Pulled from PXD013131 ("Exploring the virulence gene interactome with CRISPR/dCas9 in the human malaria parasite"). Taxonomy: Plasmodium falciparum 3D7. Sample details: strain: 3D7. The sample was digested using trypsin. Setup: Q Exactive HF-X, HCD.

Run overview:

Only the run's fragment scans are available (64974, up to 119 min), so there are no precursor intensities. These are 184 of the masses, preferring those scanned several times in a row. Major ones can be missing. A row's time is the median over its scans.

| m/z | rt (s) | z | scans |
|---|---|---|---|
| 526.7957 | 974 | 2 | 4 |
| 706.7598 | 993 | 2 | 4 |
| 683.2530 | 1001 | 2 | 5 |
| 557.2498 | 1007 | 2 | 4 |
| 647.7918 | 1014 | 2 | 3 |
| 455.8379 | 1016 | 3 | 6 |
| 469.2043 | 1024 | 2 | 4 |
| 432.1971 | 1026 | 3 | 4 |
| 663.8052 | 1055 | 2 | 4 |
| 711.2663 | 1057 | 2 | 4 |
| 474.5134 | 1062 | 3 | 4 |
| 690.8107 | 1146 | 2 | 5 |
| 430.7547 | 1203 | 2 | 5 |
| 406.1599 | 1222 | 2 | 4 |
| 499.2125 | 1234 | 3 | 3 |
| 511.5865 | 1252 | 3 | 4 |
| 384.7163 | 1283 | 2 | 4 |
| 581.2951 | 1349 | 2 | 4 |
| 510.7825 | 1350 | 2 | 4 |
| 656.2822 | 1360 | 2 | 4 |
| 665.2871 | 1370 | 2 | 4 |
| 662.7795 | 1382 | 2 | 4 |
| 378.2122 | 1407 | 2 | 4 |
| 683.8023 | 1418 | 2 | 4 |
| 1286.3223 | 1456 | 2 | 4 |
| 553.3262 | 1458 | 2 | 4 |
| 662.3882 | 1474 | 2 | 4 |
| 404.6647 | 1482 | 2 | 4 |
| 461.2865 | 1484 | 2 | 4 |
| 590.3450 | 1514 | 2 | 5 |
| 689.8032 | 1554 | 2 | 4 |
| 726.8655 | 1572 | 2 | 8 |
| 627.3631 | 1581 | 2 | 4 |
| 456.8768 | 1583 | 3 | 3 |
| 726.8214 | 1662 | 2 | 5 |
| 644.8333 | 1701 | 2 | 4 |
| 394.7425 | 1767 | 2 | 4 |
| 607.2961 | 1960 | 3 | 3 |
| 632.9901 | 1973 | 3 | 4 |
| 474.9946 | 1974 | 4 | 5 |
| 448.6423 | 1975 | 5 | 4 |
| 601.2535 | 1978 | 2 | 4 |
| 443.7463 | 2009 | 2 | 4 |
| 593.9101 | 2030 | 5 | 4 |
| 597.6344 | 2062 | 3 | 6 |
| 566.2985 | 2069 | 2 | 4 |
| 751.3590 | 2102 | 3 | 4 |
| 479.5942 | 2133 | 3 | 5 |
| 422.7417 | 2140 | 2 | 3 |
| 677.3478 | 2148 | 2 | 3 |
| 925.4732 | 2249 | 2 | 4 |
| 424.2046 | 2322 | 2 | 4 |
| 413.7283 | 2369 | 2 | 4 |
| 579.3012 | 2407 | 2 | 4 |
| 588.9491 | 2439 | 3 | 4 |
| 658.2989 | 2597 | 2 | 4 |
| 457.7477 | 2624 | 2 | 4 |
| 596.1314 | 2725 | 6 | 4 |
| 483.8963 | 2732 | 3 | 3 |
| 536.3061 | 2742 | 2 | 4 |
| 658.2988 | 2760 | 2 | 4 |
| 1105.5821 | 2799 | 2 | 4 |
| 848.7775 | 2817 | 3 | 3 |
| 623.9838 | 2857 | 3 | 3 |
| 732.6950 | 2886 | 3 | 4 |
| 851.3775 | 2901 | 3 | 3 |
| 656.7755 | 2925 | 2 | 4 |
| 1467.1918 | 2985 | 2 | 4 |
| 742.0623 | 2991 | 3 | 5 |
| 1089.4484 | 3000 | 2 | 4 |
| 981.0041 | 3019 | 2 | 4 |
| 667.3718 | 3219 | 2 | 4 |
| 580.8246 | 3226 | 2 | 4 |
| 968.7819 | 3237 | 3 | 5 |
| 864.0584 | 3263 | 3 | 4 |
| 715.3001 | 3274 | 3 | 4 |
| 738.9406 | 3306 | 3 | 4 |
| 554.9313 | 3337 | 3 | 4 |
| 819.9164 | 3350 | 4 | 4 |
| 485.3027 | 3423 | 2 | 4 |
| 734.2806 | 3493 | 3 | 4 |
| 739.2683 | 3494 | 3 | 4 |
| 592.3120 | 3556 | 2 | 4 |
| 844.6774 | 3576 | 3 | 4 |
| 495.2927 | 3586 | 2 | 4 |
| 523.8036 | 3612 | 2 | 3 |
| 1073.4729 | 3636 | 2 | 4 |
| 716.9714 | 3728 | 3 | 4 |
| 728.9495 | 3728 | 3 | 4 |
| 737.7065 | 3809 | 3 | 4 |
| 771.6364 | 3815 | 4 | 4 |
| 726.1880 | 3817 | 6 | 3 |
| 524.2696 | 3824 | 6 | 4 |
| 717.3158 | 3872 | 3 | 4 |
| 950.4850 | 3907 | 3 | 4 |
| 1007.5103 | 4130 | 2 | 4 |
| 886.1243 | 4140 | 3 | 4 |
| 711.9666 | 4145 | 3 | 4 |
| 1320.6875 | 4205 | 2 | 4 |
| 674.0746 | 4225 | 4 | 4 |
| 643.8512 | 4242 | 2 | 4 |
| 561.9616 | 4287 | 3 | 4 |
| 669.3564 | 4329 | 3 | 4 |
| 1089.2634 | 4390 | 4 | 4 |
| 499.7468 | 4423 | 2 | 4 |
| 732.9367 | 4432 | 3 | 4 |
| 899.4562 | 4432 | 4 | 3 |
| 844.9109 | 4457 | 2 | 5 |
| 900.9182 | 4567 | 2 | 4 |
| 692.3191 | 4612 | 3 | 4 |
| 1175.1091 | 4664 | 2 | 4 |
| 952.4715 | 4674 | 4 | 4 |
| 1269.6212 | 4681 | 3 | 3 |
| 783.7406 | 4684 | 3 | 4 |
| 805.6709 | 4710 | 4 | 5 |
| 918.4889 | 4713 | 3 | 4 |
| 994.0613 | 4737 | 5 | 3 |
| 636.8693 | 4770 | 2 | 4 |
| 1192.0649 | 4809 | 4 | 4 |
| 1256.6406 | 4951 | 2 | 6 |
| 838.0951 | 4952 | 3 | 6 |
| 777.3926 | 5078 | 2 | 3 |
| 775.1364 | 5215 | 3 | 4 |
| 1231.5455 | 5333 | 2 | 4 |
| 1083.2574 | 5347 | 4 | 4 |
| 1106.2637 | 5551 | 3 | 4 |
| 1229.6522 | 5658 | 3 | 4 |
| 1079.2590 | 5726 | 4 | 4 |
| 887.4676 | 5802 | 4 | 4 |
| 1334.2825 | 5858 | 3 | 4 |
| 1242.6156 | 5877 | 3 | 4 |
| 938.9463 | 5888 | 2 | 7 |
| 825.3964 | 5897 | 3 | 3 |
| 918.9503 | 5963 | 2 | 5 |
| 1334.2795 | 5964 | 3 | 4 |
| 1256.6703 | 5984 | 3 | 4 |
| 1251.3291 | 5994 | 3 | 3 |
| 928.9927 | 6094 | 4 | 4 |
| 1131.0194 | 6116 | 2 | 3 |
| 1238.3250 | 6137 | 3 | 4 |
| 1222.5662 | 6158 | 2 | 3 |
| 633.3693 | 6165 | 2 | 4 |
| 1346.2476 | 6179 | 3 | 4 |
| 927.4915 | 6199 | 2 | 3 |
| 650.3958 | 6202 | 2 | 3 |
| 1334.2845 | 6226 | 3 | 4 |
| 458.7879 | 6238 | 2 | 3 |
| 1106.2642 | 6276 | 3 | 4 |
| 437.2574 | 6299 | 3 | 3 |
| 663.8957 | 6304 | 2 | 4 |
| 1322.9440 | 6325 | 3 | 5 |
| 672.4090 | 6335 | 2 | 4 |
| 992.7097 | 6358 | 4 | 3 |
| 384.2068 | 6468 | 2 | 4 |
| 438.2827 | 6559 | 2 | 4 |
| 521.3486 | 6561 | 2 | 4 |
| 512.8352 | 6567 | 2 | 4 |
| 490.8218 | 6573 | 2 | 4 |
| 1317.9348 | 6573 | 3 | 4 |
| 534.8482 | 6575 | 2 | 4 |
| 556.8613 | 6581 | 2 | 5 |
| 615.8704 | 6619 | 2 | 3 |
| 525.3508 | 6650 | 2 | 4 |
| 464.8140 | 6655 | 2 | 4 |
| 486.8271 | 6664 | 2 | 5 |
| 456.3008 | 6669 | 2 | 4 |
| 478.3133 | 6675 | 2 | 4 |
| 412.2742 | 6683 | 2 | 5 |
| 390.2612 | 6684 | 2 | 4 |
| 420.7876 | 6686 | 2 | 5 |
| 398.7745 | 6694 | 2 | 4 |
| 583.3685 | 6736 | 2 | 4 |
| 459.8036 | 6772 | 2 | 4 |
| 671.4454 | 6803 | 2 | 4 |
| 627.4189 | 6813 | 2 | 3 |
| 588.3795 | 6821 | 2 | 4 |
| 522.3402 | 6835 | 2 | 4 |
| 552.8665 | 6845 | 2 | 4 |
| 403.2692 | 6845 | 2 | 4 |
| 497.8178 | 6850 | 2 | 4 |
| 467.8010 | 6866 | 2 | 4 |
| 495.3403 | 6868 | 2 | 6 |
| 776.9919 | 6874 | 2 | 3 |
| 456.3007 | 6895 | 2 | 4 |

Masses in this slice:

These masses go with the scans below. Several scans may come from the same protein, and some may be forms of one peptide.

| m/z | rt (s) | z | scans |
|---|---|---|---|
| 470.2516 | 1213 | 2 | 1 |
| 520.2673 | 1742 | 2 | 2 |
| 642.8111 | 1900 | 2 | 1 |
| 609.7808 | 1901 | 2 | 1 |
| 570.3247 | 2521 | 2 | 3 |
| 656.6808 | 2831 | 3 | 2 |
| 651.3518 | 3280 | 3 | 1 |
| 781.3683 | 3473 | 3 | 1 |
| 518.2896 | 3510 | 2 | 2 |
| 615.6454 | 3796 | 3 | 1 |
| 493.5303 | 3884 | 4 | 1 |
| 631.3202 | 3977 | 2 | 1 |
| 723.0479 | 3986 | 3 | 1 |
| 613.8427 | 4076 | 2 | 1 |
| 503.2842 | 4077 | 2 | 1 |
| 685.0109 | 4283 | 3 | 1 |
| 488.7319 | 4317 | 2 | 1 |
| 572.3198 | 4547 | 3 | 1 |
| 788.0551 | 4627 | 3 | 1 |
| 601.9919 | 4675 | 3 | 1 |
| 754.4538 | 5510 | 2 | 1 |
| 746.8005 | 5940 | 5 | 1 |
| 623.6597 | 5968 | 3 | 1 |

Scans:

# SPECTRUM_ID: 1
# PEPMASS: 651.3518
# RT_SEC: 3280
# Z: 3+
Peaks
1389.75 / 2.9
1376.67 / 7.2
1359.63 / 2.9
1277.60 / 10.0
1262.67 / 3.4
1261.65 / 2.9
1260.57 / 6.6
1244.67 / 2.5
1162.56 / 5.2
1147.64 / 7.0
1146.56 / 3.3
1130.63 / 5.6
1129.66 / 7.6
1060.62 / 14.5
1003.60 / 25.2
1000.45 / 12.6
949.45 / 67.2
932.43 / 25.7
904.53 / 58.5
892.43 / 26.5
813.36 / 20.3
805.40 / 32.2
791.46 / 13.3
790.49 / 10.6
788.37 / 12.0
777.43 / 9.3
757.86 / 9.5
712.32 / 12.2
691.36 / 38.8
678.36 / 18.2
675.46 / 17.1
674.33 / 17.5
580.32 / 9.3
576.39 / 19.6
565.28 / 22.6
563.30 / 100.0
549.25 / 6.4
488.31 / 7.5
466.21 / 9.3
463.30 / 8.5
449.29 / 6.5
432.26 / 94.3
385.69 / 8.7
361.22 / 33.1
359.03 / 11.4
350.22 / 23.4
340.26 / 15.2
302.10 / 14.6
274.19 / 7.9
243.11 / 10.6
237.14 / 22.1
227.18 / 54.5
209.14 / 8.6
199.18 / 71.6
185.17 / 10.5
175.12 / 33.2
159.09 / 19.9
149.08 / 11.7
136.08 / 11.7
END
Candidates:
1. ILIVHVDNVGSNQMASVR: 99%
Source protein: 60S acidic ribosomal protein P0 (PF3D7_1130200, Q8II61)
Peak identities:
  175.12 y1
  274.19 y2
  361.22 y3
  432.26 y4
  563.30 y5
  691.36 y6
  805.40 y7
  892.43 y8
  949.45 y9
  1162.56 y11
  1277.60 y12
  1376.67 y13
  227.18 b2
  340.26 b3
  576.39 b5
  675.46 b6
  904.53 b8
  1003.60 b9
  1060.62 b10
  1389.75 b13
  674.33 y6-NH3
  788.37 y7-NH3
  932.43 y9-NH3
  1260.57 y12-NH3
  1359.63 y13-NH3
  1130.63 b11-NH3
  1244.67 b12-NH3
  199.18 a2
  209.14 int. VH-CO
  237.14 int. VH
  243.11 int. NQ
  350.22 int. IVH
  449.29 int. IVHV
  463.30 int. LIVH
  466.21 int. HVDN

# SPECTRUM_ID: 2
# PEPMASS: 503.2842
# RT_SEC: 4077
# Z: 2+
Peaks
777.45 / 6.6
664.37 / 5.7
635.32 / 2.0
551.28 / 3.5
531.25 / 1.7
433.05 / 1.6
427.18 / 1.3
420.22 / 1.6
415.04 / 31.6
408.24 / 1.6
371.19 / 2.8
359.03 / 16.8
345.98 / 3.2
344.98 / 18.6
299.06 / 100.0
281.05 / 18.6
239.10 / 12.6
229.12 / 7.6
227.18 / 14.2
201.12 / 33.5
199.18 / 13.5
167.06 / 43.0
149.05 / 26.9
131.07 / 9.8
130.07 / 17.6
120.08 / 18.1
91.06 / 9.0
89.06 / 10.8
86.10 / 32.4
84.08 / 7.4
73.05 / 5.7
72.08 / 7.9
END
Candidates:
1. DILLEQFK: 90%
Source protein: Uncharacterized protein (PF3D7_1319400, A0A5K1K826)
Peak identities:
  551.28 y4
  664.37 y5
  777.45 y6
  229.12 b2
  201.12 a2
  371.19 int. LEQ
  84.08 immonium K-NH3
  86.10 immonium L/I
  120.08 immonium F

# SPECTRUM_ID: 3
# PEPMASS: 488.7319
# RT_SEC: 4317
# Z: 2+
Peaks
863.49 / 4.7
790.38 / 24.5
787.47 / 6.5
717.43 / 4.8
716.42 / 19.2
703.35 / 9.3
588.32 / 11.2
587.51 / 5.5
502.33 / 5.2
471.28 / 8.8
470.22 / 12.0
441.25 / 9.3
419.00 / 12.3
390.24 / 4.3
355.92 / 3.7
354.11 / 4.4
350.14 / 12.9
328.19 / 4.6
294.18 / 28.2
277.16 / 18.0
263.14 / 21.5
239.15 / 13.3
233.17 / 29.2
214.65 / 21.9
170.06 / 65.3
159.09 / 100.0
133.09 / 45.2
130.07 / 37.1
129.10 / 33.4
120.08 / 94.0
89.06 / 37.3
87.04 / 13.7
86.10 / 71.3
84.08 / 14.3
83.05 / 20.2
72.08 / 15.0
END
Candidates:
1. WSDFFFK: 99%
Source protein: Rhoptry protein (PF3D7_1229300, Q8I5C6)
Peak identities:
  294.18 y2
  441.25 y3
  588.32 y4
  703.35 y5
  790.38 y6
  129.10 y1-H2O
  277.16 y2-NH3
  350.14 int. SDF
  84.08 immonium K-NH3
  120.08 immonium F
  159.09 immonium W

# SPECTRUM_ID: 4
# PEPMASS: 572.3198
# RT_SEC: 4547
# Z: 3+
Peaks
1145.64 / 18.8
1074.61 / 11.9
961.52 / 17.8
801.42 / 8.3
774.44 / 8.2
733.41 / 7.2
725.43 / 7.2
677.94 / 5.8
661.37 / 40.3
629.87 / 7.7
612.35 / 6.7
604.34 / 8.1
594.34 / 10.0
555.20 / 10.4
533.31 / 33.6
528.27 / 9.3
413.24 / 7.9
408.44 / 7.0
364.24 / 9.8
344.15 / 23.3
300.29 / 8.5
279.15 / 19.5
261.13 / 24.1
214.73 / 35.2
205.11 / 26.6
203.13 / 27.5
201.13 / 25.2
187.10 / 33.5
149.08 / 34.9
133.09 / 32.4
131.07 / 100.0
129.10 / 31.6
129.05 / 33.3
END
Candidates:
1. IDDIIAIVEKEESIK: 99%
Source protein: Uncharacterized protein (PF3D7_1026000, Q8IJE1)
Peak identities:
  733.41 y6
  961.52 y8
  1074.61 y9
  1145.64 y10
  629.87 y11^2+
  801.42 y14^2+
  344.15 b3
  129.10 y1-H2O
  201.13 a2

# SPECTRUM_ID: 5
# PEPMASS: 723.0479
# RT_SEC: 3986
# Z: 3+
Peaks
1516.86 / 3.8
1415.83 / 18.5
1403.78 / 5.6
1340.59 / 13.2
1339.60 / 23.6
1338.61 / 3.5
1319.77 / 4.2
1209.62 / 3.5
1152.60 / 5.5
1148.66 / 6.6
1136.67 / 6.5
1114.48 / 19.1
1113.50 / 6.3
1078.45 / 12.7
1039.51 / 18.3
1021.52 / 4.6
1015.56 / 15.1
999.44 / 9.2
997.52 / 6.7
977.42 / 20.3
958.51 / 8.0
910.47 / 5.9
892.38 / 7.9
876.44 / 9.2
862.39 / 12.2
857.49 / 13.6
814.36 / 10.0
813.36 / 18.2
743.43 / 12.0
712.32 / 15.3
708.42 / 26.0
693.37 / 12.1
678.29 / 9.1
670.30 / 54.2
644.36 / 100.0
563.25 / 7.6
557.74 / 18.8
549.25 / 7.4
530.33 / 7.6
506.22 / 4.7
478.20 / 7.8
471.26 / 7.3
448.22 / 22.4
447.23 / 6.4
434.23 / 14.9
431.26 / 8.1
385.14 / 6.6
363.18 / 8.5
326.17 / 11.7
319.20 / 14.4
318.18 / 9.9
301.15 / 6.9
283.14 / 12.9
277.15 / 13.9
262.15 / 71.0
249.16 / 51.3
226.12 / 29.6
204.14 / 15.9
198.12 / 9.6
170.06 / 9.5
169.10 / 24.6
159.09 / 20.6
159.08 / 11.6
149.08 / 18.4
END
Candidates:
1. YINDKLYELGTNVPLDATK: 99%
Source protein: Dynamin-like protein (PF3D7_1145400, Q8IHR4)
Peak identities:
  319.20 y3
  434.23 y4
  644.36 y6
  743.43 y7
  857.49 y8
  958.51 y9
  277.15 b2
  506.22 b4
  910.47 b7
  1039.51 b8
  1152.60 b9
  1209.62 b10
  997.52 y10-H2O
  447.23 b7-NH3^2+
  249.16 a2
  326.17 int. PLD
  471.26 int. INDK

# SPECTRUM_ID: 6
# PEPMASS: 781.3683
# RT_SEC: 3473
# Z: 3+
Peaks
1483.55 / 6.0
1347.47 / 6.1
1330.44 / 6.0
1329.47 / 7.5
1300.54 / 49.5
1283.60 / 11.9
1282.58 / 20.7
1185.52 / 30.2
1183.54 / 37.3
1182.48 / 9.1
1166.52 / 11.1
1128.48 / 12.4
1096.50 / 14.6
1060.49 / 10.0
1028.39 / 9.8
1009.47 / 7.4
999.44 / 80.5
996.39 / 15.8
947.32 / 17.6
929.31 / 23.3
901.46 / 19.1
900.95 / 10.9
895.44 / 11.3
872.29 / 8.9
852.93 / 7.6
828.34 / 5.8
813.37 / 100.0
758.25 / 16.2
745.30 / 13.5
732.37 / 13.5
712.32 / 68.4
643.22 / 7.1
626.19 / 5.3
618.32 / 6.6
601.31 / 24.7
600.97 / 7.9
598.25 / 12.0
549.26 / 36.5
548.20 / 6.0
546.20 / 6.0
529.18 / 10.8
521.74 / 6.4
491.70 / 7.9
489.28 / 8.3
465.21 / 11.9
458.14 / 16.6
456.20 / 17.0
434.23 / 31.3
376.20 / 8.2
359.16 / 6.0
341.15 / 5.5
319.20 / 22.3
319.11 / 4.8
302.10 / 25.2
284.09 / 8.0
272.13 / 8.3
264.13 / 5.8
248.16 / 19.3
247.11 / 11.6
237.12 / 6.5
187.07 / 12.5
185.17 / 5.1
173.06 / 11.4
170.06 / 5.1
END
Candidates:
1. HSMNAGFTTLVSSNYNEINSR: 99%
Source protein: ribose-phosphate diphosphokinase (PF3D7_1327800, Q8IE40)
Peak identities:
  376.20 y3
  489.28 y4
  618.32 y5
  732.37 y6
  895.44 y7
  1009.47 y8
  1096.50 y9
  1183.54 y10
  598.25 b6
  745.30 b7
  1060.49 b10
  359.16 y3-NH3
  1166.52 y10-NH3
  828.34 b8-H2O
  465.21 b9-H2O^2+
  521.74 b10-H2O^2+

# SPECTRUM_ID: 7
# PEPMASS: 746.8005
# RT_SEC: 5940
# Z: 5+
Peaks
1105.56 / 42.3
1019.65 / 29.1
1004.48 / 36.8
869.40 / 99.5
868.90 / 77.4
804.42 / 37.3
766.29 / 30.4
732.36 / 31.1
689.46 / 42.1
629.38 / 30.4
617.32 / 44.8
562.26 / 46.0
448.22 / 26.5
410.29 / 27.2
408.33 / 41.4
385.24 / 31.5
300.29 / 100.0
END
Candidates: no reliable match

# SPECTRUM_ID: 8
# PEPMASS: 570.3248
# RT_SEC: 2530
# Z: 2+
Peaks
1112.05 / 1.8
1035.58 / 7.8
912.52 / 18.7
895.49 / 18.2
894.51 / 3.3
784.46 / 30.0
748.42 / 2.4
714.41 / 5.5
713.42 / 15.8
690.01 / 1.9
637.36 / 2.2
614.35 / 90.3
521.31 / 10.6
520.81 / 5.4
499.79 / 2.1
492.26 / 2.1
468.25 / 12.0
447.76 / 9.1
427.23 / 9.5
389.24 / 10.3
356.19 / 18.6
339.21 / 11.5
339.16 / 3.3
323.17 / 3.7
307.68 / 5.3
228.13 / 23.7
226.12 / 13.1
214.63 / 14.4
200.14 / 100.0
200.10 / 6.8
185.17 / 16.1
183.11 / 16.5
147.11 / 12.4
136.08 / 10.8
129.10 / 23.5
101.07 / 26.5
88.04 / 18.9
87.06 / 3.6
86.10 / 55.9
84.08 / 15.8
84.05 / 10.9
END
Candidates:
1. NLQAVPQIEK: 99%
Source protein: 60S acidic ribosomal protein P0 (PF3D7_1130200, Q8II61)
Peak identities:
  147.11 y1
  389.24 y3
  614.35 y5
  307.68 y5^2+
  713.42 y6
  784.46 y7
  912.52 y8
  228.13 b2
  356.19 b3
  427.23 b4
  129.10 y1-H2O
  894.51 y8-H2O
  895.49 y8-NH3
  447.76 y8-H2O^2+
  87.06 a1
  200.14 a2
  200.10 int. QA
  226.12 int. PQ
  339.21 int. PQI
  468.25 int. PQIE
  84.05 immonium E-H2O
  84.08 immonium K-NH3
  86.10 immonium L/I
  101.07 immonium Q

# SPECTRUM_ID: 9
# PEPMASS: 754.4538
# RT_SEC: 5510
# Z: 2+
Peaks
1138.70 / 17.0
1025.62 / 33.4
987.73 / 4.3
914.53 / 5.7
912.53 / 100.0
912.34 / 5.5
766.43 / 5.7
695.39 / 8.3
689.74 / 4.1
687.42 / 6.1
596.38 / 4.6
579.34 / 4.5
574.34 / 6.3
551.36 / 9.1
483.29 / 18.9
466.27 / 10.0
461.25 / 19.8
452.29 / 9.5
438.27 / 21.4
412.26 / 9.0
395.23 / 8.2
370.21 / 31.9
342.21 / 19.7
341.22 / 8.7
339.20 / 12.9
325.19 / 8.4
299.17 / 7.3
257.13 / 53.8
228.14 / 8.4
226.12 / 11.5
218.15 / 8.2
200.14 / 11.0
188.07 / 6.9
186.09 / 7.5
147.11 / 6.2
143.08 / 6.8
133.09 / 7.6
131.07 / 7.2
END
Candidates:
1. AANLLLPQLIGWAK: 99%
Source protein: Single-stranded DNA-binding protein, putative (PF3D7_0520400, Q8I3Q6)
Peak identities:
  147.11 y1
  218.15 y2
  461.25 y4
  574.34 y5
  687.42 y6
  912.53 y8
  1025.62 y9
  1138.70 y10
  143.08 b2
  257.13 b3
  370.21 b4
  483.29 b5
  596.38 b6
  200.14 y2-H2O
  466.27 b5-NH3
  579.34 b6-NH3
  342.21 a4
  186.09 int. AN
  226.12 int. PQ
  228.14 int. NL
  299.17 int. ANL
  339.20 int. LPQ
  341.22 int. NLL
  412.26 int. ANLL
  452.29 int. LLPQ
  695.39 int. PQLIGW

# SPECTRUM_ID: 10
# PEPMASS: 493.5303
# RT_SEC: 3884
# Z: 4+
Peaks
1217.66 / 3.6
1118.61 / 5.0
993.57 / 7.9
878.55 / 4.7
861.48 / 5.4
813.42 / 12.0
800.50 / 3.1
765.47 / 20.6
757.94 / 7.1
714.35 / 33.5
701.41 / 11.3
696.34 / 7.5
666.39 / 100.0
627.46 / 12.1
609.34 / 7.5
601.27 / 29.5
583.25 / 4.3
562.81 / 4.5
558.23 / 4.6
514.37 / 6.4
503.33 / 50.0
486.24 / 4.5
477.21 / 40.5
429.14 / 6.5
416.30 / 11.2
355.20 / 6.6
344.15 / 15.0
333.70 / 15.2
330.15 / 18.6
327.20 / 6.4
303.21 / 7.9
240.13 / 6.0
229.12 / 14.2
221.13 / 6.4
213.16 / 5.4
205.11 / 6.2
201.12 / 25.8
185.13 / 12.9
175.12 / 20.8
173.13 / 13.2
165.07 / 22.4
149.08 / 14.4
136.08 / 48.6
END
Relative to scan 4, the neutral mass is about 256.15 Da heavier. Shared peaks include that scan's b3. Shifted by that mass, divided by the ion's charge: that scan's y8 to 1217.66 (y10 here), y11^2+ to 757.94 (y13^2+ here).
Candidates:
1. IDDIIAIVEKEESIKQK: 90%
Source protein: Uncharacterized protein (PF3D7_1026000, Q8IJE1)
Peak identities:
  861.48 y7
  1118.61 y9
  1217.66 y10
  609.34 y10^2+
  701.41 y12^2+
  757.94 y13^2+
  229.12 b2
  344.15 b3
  201.12 a2

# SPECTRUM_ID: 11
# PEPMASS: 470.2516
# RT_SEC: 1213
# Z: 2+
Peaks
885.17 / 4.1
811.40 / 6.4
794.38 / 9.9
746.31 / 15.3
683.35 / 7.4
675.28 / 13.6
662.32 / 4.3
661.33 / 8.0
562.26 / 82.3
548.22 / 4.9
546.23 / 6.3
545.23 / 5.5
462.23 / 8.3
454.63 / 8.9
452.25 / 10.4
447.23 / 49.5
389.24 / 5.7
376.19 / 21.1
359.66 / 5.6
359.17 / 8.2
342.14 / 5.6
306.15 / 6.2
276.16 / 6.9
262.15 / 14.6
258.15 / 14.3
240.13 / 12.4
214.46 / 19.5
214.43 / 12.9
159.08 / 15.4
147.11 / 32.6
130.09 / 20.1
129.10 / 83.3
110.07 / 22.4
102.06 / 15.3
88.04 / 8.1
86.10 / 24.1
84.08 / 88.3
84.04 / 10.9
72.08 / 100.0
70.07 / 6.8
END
Candidates:
1. KQMYIEK: 99%
Source protein: 60S acidic ribosomal protein P0 (PF3D7_1130200, Q8II61)
Peak identities:
  147.11 y1
  276.16 y2
  389.24 y3
  683.35 y5
  811.40 y6
  129.10 y1-H2O
  130.09 y1-NH3
  258.15 y2-H2O
  794.38 y6-NH3
  240.13 b2-NH3
  84.04 immonium E-H2O
  84.08 immonium K-NH3
  86.10 immonium L/I
  102.06 immonium E

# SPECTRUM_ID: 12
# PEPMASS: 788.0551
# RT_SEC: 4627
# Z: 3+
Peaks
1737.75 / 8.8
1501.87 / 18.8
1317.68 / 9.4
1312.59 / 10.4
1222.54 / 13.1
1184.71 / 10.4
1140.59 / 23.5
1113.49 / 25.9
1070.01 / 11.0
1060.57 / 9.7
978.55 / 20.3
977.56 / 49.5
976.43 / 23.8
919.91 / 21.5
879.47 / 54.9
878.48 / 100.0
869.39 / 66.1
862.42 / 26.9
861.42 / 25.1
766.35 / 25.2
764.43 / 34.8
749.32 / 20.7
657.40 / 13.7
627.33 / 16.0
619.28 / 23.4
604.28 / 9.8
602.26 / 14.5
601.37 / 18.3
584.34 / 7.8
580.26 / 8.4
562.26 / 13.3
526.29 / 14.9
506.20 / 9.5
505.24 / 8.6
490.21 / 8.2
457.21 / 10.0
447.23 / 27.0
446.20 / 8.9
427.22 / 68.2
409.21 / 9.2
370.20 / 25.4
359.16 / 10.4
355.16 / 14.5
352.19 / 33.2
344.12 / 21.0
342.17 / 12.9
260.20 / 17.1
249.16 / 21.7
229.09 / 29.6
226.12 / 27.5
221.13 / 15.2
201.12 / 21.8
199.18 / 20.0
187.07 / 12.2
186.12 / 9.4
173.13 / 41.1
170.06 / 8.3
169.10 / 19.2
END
Candidates:
1. IYNNNFINNDYVNYNNILK: 99%
Source protein: Phosphoglycerate mutase (PF3D7_1409600, Q8ILZ9)
Peak identities:
  260.20 y2
  601.37 y5
  764.43 y6
  878.48 y7
  977.56 y8
  1140.59 y9
  505.24 b4
  619.28 b5
  766.35 b6
  1222.54 b10
  584.34 y5-NH3
  602.26 b5-NH3
  749.32 b6-NH3
  861.42 b7-H2O
  862.42 b7-NH3
  249.16 a2
  344.12 int. NND
  457.21 int. INND

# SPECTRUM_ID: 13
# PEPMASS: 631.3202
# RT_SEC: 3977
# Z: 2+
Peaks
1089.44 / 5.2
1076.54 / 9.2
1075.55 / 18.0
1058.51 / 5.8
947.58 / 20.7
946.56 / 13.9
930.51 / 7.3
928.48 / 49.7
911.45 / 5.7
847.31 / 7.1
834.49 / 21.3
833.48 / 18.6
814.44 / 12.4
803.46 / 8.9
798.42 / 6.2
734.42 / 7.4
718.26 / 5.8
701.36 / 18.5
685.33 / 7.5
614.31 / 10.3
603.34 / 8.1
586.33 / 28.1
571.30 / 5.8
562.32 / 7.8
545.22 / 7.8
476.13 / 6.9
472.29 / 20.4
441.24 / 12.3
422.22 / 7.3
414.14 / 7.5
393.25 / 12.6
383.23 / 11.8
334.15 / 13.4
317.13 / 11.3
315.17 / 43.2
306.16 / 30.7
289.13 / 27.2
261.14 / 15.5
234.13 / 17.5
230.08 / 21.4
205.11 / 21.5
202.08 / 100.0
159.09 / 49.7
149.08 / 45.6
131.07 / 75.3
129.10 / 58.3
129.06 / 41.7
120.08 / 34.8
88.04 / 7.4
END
Candidates:
1. WFNLDNPSIR: 99%
Source protein: Translocon component PTEX88 (PF3D7_1105600, Q8IIU7)
Peak identities:
  472.29 y4
  586.33 y5
  701.36 y6
  814.44 y7
  928.48 y8
  1075.55 y9
  334.15 b2
  911.45 y8-NH3
  306.16 a2
  88.04 immonium D
  120.08 immonium F
  159.09 immonium W

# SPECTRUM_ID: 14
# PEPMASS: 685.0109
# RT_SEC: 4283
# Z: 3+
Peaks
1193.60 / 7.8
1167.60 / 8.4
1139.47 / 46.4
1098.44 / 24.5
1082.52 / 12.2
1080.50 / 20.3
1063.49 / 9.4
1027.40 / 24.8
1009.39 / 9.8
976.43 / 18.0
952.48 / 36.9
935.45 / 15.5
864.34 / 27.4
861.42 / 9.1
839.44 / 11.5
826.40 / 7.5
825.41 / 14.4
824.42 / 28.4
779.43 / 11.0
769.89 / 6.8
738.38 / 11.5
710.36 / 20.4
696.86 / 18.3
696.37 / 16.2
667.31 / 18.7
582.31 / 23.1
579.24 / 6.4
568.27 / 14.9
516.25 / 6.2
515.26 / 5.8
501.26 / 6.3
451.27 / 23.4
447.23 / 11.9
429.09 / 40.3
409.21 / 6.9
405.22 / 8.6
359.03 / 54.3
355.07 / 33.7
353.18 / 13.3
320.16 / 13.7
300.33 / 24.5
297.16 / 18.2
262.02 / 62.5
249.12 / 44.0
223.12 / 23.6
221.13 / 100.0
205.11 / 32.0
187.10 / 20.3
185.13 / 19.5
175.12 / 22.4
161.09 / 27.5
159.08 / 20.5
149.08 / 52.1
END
Candidates:
1. GELNTFPTLQQNQMYIR: 99%
Source protein: FACT complex subunit (PF3D7_0517400, Q8I3T4)
Peak identities:
  175.12 y1
  451.27 y3
  582.31 y4
  710.36 y5
  824.42 y6
  952.48 y7
  1080.50 y8
  1193.60 y9
  696.37 y11^2+
  769.89 y12^2+
  515.26 b5
  935.45 y7-NH3
  1063.49 y8-NH3
  159.08 a2

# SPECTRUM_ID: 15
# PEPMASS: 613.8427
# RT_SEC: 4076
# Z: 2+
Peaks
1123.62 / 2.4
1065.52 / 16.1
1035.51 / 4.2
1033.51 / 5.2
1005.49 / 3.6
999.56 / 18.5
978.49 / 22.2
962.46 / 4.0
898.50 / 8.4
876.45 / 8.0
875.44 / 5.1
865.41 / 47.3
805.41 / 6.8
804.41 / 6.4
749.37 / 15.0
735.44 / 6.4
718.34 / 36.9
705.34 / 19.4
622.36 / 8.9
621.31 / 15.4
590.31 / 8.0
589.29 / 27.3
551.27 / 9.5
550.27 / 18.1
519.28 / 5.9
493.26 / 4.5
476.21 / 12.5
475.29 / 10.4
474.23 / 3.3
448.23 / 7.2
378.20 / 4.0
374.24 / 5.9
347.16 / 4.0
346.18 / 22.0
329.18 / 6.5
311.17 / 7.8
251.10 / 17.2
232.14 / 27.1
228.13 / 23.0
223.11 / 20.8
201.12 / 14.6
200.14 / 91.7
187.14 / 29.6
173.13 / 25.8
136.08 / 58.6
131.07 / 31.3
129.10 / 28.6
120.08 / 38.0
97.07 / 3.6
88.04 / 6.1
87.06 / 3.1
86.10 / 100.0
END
Candidates:
1. NITYLFTINK: 99%
Source protein: Coatomer subunit delta (PF3D7_1134800, Q8II16)
Peak identities:
  374.24 y3
  475.29 y4
  622.36 y5
  735.44 y6
  898.50 y7
  999.56 y8
  228.13 b2
  329.18 b3
  129.10 y1-H2O
  311.17 b3-H2O
  474.23 b4-H2O
  87.06 a1
  200.14 a2
  378.20 int. ITY
  86.10 immonium L/I
  120.08 immonium F
  136.08 immonium Y
Looks chimeric with: TLKGETTTEAVDAATAEK, 3+, precursor 612.65. Ions: y5 519.28, y6 590.31, y7 705.34, y8 804.41

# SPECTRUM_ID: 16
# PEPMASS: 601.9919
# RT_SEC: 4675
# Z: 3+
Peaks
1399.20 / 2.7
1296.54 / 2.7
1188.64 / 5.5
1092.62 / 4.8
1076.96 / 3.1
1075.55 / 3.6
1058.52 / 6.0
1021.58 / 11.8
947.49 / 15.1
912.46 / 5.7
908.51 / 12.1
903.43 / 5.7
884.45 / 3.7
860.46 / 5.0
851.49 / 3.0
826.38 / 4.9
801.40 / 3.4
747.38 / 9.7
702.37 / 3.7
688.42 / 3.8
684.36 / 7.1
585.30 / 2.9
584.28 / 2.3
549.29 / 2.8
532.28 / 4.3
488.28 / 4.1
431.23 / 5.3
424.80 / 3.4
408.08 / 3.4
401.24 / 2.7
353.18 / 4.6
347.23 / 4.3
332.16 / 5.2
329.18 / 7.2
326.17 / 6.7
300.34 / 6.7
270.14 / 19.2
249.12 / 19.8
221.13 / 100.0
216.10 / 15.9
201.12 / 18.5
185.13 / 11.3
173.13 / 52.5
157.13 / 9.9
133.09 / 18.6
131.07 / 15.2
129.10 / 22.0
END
Candidates:
1. SSLLSQLQSLSQTFHK: 99%
Source protein: Syntaxin, Qa-SNARE family (PF3D7_1243000, Q8I4Z9)
Peak identities:
  431.23 y3
  532.28 y4
  747.38 y6
  860.46 y7
  947.49 y8
  1075.55 y9
  1188.64 y10
  702.37 y12^2+
  401.24 b4
  488.28 b5
  129.10 y1-H2O
  1058.52 y9-NH3
  270.14 b3-H2O

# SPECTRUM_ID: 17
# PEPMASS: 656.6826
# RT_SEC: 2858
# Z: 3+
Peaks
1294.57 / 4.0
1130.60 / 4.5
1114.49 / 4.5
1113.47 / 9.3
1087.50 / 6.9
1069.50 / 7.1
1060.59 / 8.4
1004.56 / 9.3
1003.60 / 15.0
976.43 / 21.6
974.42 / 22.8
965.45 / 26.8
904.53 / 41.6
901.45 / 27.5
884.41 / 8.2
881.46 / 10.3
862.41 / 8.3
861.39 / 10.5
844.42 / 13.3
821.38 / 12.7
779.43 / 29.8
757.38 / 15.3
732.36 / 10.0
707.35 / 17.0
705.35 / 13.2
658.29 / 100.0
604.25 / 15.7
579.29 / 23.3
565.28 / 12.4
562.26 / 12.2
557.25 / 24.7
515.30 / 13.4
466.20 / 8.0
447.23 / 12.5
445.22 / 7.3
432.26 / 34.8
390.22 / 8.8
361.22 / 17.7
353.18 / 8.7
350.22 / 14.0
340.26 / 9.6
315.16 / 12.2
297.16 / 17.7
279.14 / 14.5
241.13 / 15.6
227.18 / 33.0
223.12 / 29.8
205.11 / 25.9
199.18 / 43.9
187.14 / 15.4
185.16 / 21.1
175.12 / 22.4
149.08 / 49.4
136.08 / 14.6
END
Relative to scan 1, the neutral mass is about 15.99 Da heavier. The peaks in common include scan 1's b2, b3, b8, b9, y1, y3 and y4. Moved by the same mass: scan 1's y5 to 579.29, y6 to 707.35, y7 to 821.38, y9 to 965.45.
Candidates:
1. ILIVHVDNVGSNQM[Oxidation]ASVR: 99%
Source protein: 60S acidic ribosomal protein P0 (PF3D7_1130200, Q8II61)
Peak identities:
  175.12 y1
  361.22 y3
  432.26 y4
  579.29 y5
  707.35 y6
  821.38 y7
  965.45 y9
  227.18 b2
  340.26 b3
  904.53 b8
  1003.60 b9
  562.26 y5-NH3
  901.45 y9-CH4SO
  1130.60 b11-NH3
  199.18 a2
  350.22 int. IVH
  466.20 int. HVDN

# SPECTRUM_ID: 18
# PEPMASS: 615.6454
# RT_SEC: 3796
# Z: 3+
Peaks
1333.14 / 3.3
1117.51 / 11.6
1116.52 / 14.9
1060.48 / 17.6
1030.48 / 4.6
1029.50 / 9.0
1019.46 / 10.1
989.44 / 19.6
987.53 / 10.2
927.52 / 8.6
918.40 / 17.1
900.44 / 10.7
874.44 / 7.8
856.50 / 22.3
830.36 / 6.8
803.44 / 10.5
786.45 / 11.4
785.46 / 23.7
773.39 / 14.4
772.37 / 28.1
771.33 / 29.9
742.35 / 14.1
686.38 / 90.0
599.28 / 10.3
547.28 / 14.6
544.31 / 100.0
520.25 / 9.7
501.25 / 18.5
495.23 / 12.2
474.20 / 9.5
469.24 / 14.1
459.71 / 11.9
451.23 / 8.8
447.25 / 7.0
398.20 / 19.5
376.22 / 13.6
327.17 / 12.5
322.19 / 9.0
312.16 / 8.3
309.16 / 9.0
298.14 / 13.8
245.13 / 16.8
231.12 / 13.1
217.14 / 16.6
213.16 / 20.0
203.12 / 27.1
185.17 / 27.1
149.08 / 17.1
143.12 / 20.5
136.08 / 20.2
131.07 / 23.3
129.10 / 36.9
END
Candidates:
1. MVENPEAFAAVAAPASAAK: 99%
Source protein: 60S acidic ribosomal protein P0 (PF3D7_1130200, Q8II61)
Peak identities:
  376.22 y4
  447.25 y5
  544.31 y6
  686.38 y8
  785.46 y9
  856.50 y10
  927.52 y11
  231.12 b2
  474.20 b4
  771.33 b7
  918.40 b8
  989.44 b9
  1060.48 b10
  129.10 y1-H2O
  203.12 a2
  298.14 int. PEA
  327.17 int. APAS
  398.20 int. PASAA

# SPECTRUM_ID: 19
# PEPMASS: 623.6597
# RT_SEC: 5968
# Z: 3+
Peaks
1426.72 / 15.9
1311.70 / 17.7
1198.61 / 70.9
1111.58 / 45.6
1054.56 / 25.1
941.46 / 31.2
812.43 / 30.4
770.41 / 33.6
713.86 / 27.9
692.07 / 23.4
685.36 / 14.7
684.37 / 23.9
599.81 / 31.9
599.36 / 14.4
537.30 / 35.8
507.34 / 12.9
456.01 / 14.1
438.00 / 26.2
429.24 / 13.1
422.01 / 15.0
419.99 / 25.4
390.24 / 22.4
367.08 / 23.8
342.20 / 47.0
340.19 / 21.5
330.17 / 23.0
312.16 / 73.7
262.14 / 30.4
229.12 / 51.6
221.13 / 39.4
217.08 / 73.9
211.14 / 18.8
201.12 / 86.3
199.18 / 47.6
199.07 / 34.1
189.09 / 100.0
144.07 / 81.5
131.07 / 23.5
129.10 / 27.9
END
Candidates:
1. DTILDISGLEQFFKDK: 99%
Source protein: Large ribosomal subunit protein eL22 (PF3D7_0821700, Q8IB51)
Peak identities:
  262.14 y2
  390.24 y3
  537.30 y4
  684.37 y5
  812.43 y6
  941.46 y7
  1054.56 y8
  1111.58 y9
  1198.61 y10
  599.81 y10^2+
  1311.70 y11
  1426.72 y12
  713.86 y12^2+
  770.41 y13^2+
  217.08 b2
  330.17 b3
  129.10 y1-H2O
  199.07 b2-H2O
  312.16 b3-H2O
  189.09 a2
  201.12 int. IS
  229.12 int. LD
  342.20 int. ILD

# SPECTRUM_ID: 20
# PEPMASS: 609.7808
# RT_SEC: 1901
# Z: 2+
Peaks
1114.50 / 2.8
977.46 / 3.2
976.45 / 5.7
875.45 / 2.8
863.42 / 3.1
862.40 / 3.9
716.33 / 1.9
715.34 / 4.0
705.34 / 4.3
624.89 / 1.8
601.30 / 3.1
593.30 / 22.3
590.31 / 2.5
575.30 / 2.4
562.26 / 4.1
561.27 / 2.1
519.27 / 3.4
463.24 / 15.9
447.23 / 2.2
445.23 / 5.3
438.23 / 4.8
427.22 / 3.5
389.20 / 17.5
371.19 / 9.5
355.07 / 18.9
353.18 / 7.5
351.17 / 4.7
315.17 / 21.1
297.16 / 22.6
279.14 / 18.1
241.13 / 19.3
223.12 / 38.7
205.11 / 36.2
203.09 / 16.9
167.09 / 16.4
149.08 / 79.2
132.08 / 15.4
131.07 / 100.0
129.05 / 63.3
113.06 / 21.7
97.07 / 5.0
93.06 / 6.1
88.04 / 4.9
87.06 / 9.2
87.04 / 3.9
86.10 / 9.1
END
Candidates:
1. NQNFNYYQK: 90%
Source protein: RNA-binding protein musashi, putative (PF3D7_0916700, Q8I2Y5)
Peak identities:
  438.23 y3
  601.30 y4
  715.34 y5
  862.40 y6
  976.45 y7
  87.06 a1

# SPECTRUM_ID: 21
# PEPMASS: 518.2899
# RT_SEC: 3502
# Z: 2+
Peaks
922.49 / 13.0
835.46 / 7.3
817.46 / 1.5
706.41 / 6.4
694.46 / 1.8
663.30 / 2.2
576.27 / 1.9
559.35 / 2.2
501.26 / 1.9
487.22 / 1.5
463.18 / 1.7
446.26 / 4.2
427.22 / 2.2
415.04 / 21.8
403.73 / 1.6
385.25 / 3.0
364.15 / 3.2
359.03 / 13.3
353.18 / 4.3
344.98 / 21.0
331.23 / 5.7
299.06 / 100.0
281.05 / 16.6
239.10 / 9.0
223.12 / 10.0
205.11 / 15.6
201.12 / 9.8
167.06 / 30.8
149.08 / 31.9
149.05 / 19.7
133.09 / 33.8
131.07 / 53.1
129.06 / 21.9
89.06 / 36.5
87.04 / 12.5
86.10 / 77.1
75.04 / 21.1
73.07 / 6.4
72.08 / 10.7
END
Candidates:
1. ISEFIDAIK: 99%
Source protein: EF-hand calcium-binding domain-containing protein, putative (PF3D7_1463900, Q8IKJ8)
Peak identities:
  331.23 y3
  446.26 y4
  559.35 y5
  706.41 y6
  835.46 y7
  922.49 y8
  201.12 b2
  86.10 immonium L/I

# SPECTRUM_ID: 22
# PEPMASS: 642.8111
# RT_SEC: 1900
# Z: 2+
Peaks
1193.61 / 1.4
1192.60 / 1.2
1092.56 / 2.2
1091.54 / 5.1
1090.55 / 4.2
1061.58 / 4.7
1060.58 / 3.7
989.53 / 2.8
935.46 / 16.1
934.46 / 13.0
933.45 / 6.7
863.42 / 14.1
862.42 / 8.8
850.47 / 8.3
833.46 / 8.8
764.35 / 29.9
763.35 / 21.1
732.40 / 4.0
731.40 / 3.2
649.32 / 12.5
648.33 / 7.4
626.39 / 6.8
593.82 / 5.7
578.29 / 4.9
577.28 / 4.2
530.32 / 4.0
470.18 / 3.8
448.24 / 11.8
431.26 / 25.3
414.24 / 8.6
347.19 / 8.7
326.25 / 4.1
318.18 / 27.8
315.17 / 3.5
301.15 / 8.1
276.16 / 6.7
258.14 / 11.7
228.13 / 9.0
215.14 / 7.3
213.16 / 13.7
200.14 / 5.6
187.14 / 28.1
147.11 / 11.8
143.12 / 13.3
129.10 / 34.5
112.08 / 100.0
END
Candidates: not identified

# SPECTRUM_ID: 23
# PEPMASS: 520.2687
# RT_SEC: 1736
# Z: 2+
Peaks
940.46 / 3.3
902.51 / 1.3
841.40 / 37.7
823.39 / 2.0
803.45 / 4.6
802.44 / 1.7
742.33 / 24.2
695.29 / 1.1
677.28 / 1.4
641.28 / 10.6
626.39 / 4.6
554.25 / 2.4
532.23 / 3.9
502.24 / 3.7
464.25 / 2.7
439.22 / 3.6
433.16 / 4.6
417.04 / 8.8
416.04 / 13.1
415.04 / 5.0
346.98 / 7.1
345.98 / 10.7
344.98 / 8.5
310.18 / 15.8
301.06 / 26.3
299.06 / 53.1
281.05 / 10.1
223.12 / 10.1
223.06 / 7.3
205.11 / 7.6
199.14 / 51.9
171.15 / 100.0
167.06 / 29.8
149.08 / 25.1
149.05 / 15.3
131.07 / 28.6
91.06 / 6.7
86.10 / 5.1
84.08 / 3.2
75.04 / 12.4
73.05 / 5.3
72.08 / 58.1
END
Candidates:
1. VVVTSDEYK: 99%
Source protein: Large ribosomal subunit protein eL22 (PF3D7_0821700, Q8IB51)
Peak identities:
  310.18 y2
  439.22 y3
  554.25 y4
  641.28 y5
  742.33 y6
  841.40 y7
  940.46 y8
  199.14 b2
  823.39 y7-H2O
  171.15 a2
  433.16 int. TSDE
  72.08 immonium V
  84.08 immonium K-NH3

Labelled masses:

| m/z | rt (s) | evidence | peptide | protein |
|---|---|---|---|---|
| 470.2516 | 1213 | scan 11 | KQMYIEK | 60S acidic ribosomal protein P0 (Q8II61) |
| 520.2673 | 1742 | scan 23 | VVVTSDEYK | Large ribosomal subunit protein eL22 (Q8IB51) |
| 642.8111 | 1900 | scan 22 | unknown | - |
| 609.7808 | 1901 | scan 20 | NQNFNYYQK | RNA-binding protein musashi, putative (Q8I2Y5) |
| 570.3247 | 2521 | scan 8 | NLQAVPQIEK | 60S acidic ribosomal protein P0 (Q8II61) |
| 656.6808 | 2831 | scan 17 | ILIVHVDNVGSNQM[Oxidation]ASVR | 60S acidic ribosomal protein P0 (Q8II61) |
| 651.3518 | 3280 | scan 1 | ILIVHVDNVGSNQMASVR | 60S acidic ribosomal protein P0 (Q8II61) |
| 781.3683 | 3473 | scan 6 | HSMNAGFTTLVSSNYNEINSR | ribose-phosphate diphosphokinase (Q8IE40) |
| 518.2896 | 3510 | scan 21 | ISEFIDAIK | EF-hand calcium-binding domain-containing protein, putative (Q8IKJ8) |
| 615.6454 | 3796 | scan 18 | MVENPEAFAAVAAPASAAK | 60S acidic ribosomal protein P0 (Q8II61) |
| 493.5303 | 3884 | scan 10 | IDDIIAIVEKEESIKQK | Uncharacterized protein (Q8IJE1) |
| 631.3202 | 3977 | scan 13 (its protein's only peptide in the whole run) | WFNLDNPSIR | Translocon component PTEX88 (Q8IIU7) (rests on one peptide) |
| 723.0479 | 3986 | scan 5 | YINDKLYELGTNVPLDATK | Dynamin-like protein (Q8IHR4) |
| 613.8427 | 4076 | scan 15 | NITYLFTINK | Coatomer subunit delta (Q8II16) |
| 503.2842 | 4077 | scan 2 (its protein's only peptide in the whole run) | DILLEQFK | Uncharacterized protein (A0A5K1K826) (rests on one peptide) |
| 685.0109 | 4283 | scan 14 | GELNTFPTLQQNQMYIR | FACT complex subunit (Q8I3T4) |
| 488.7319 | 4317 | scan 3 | WSDFFFK | Rhoptry protein (Q8I5C6) |
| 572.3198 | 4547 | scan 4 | IDDIIAIVEKEESIK | Uncharacterized protein (Q8IJE1) |
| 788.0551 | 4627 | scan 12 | IYNNNFINNDYVNYNNILK | Phosphoglycerate mutase (Q8ILZ9) |
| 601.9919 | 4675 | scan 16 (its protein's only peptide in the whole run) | SSLLSQLQSLSQTFHK | Syntaxin, Qa-SNARE family (Q8I4Z9) (rests on one peptide) |
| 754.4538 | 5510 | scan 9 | AANLLLPQLIGWAK | Single-stranded DNA-binding protein, putative (Q8I3Q6) |
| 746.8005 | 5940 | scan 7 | unknown | - |
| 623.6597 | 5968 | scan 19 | DTILDISGLEQFFKDK | Large ribosomal subunit protein eL22 (Q8IB51) |

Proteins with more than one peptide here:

- Scans 1, 8, 11, 17 and 18: 4 peptides of 60S acidic ribosomal protein P0 (PF3D7_1130200, Q8II61). These scans cover residues 10-16, 27-44, 68-77 and 268-286 of its 316 residues.
- Scans 4 and 10: 2 peptides of Uncharacterized protein (PF3D7_1026000, Q8IJE1). These scans cover residues 327-343 of its 363 residues.
- Scans 19 and 23: 2 peptides of Large ribosomal subunit protein eL22 (PF3D7_0821700, Q8IB51). These scans cover residues 52-67 and 81-89 of its 139 residues.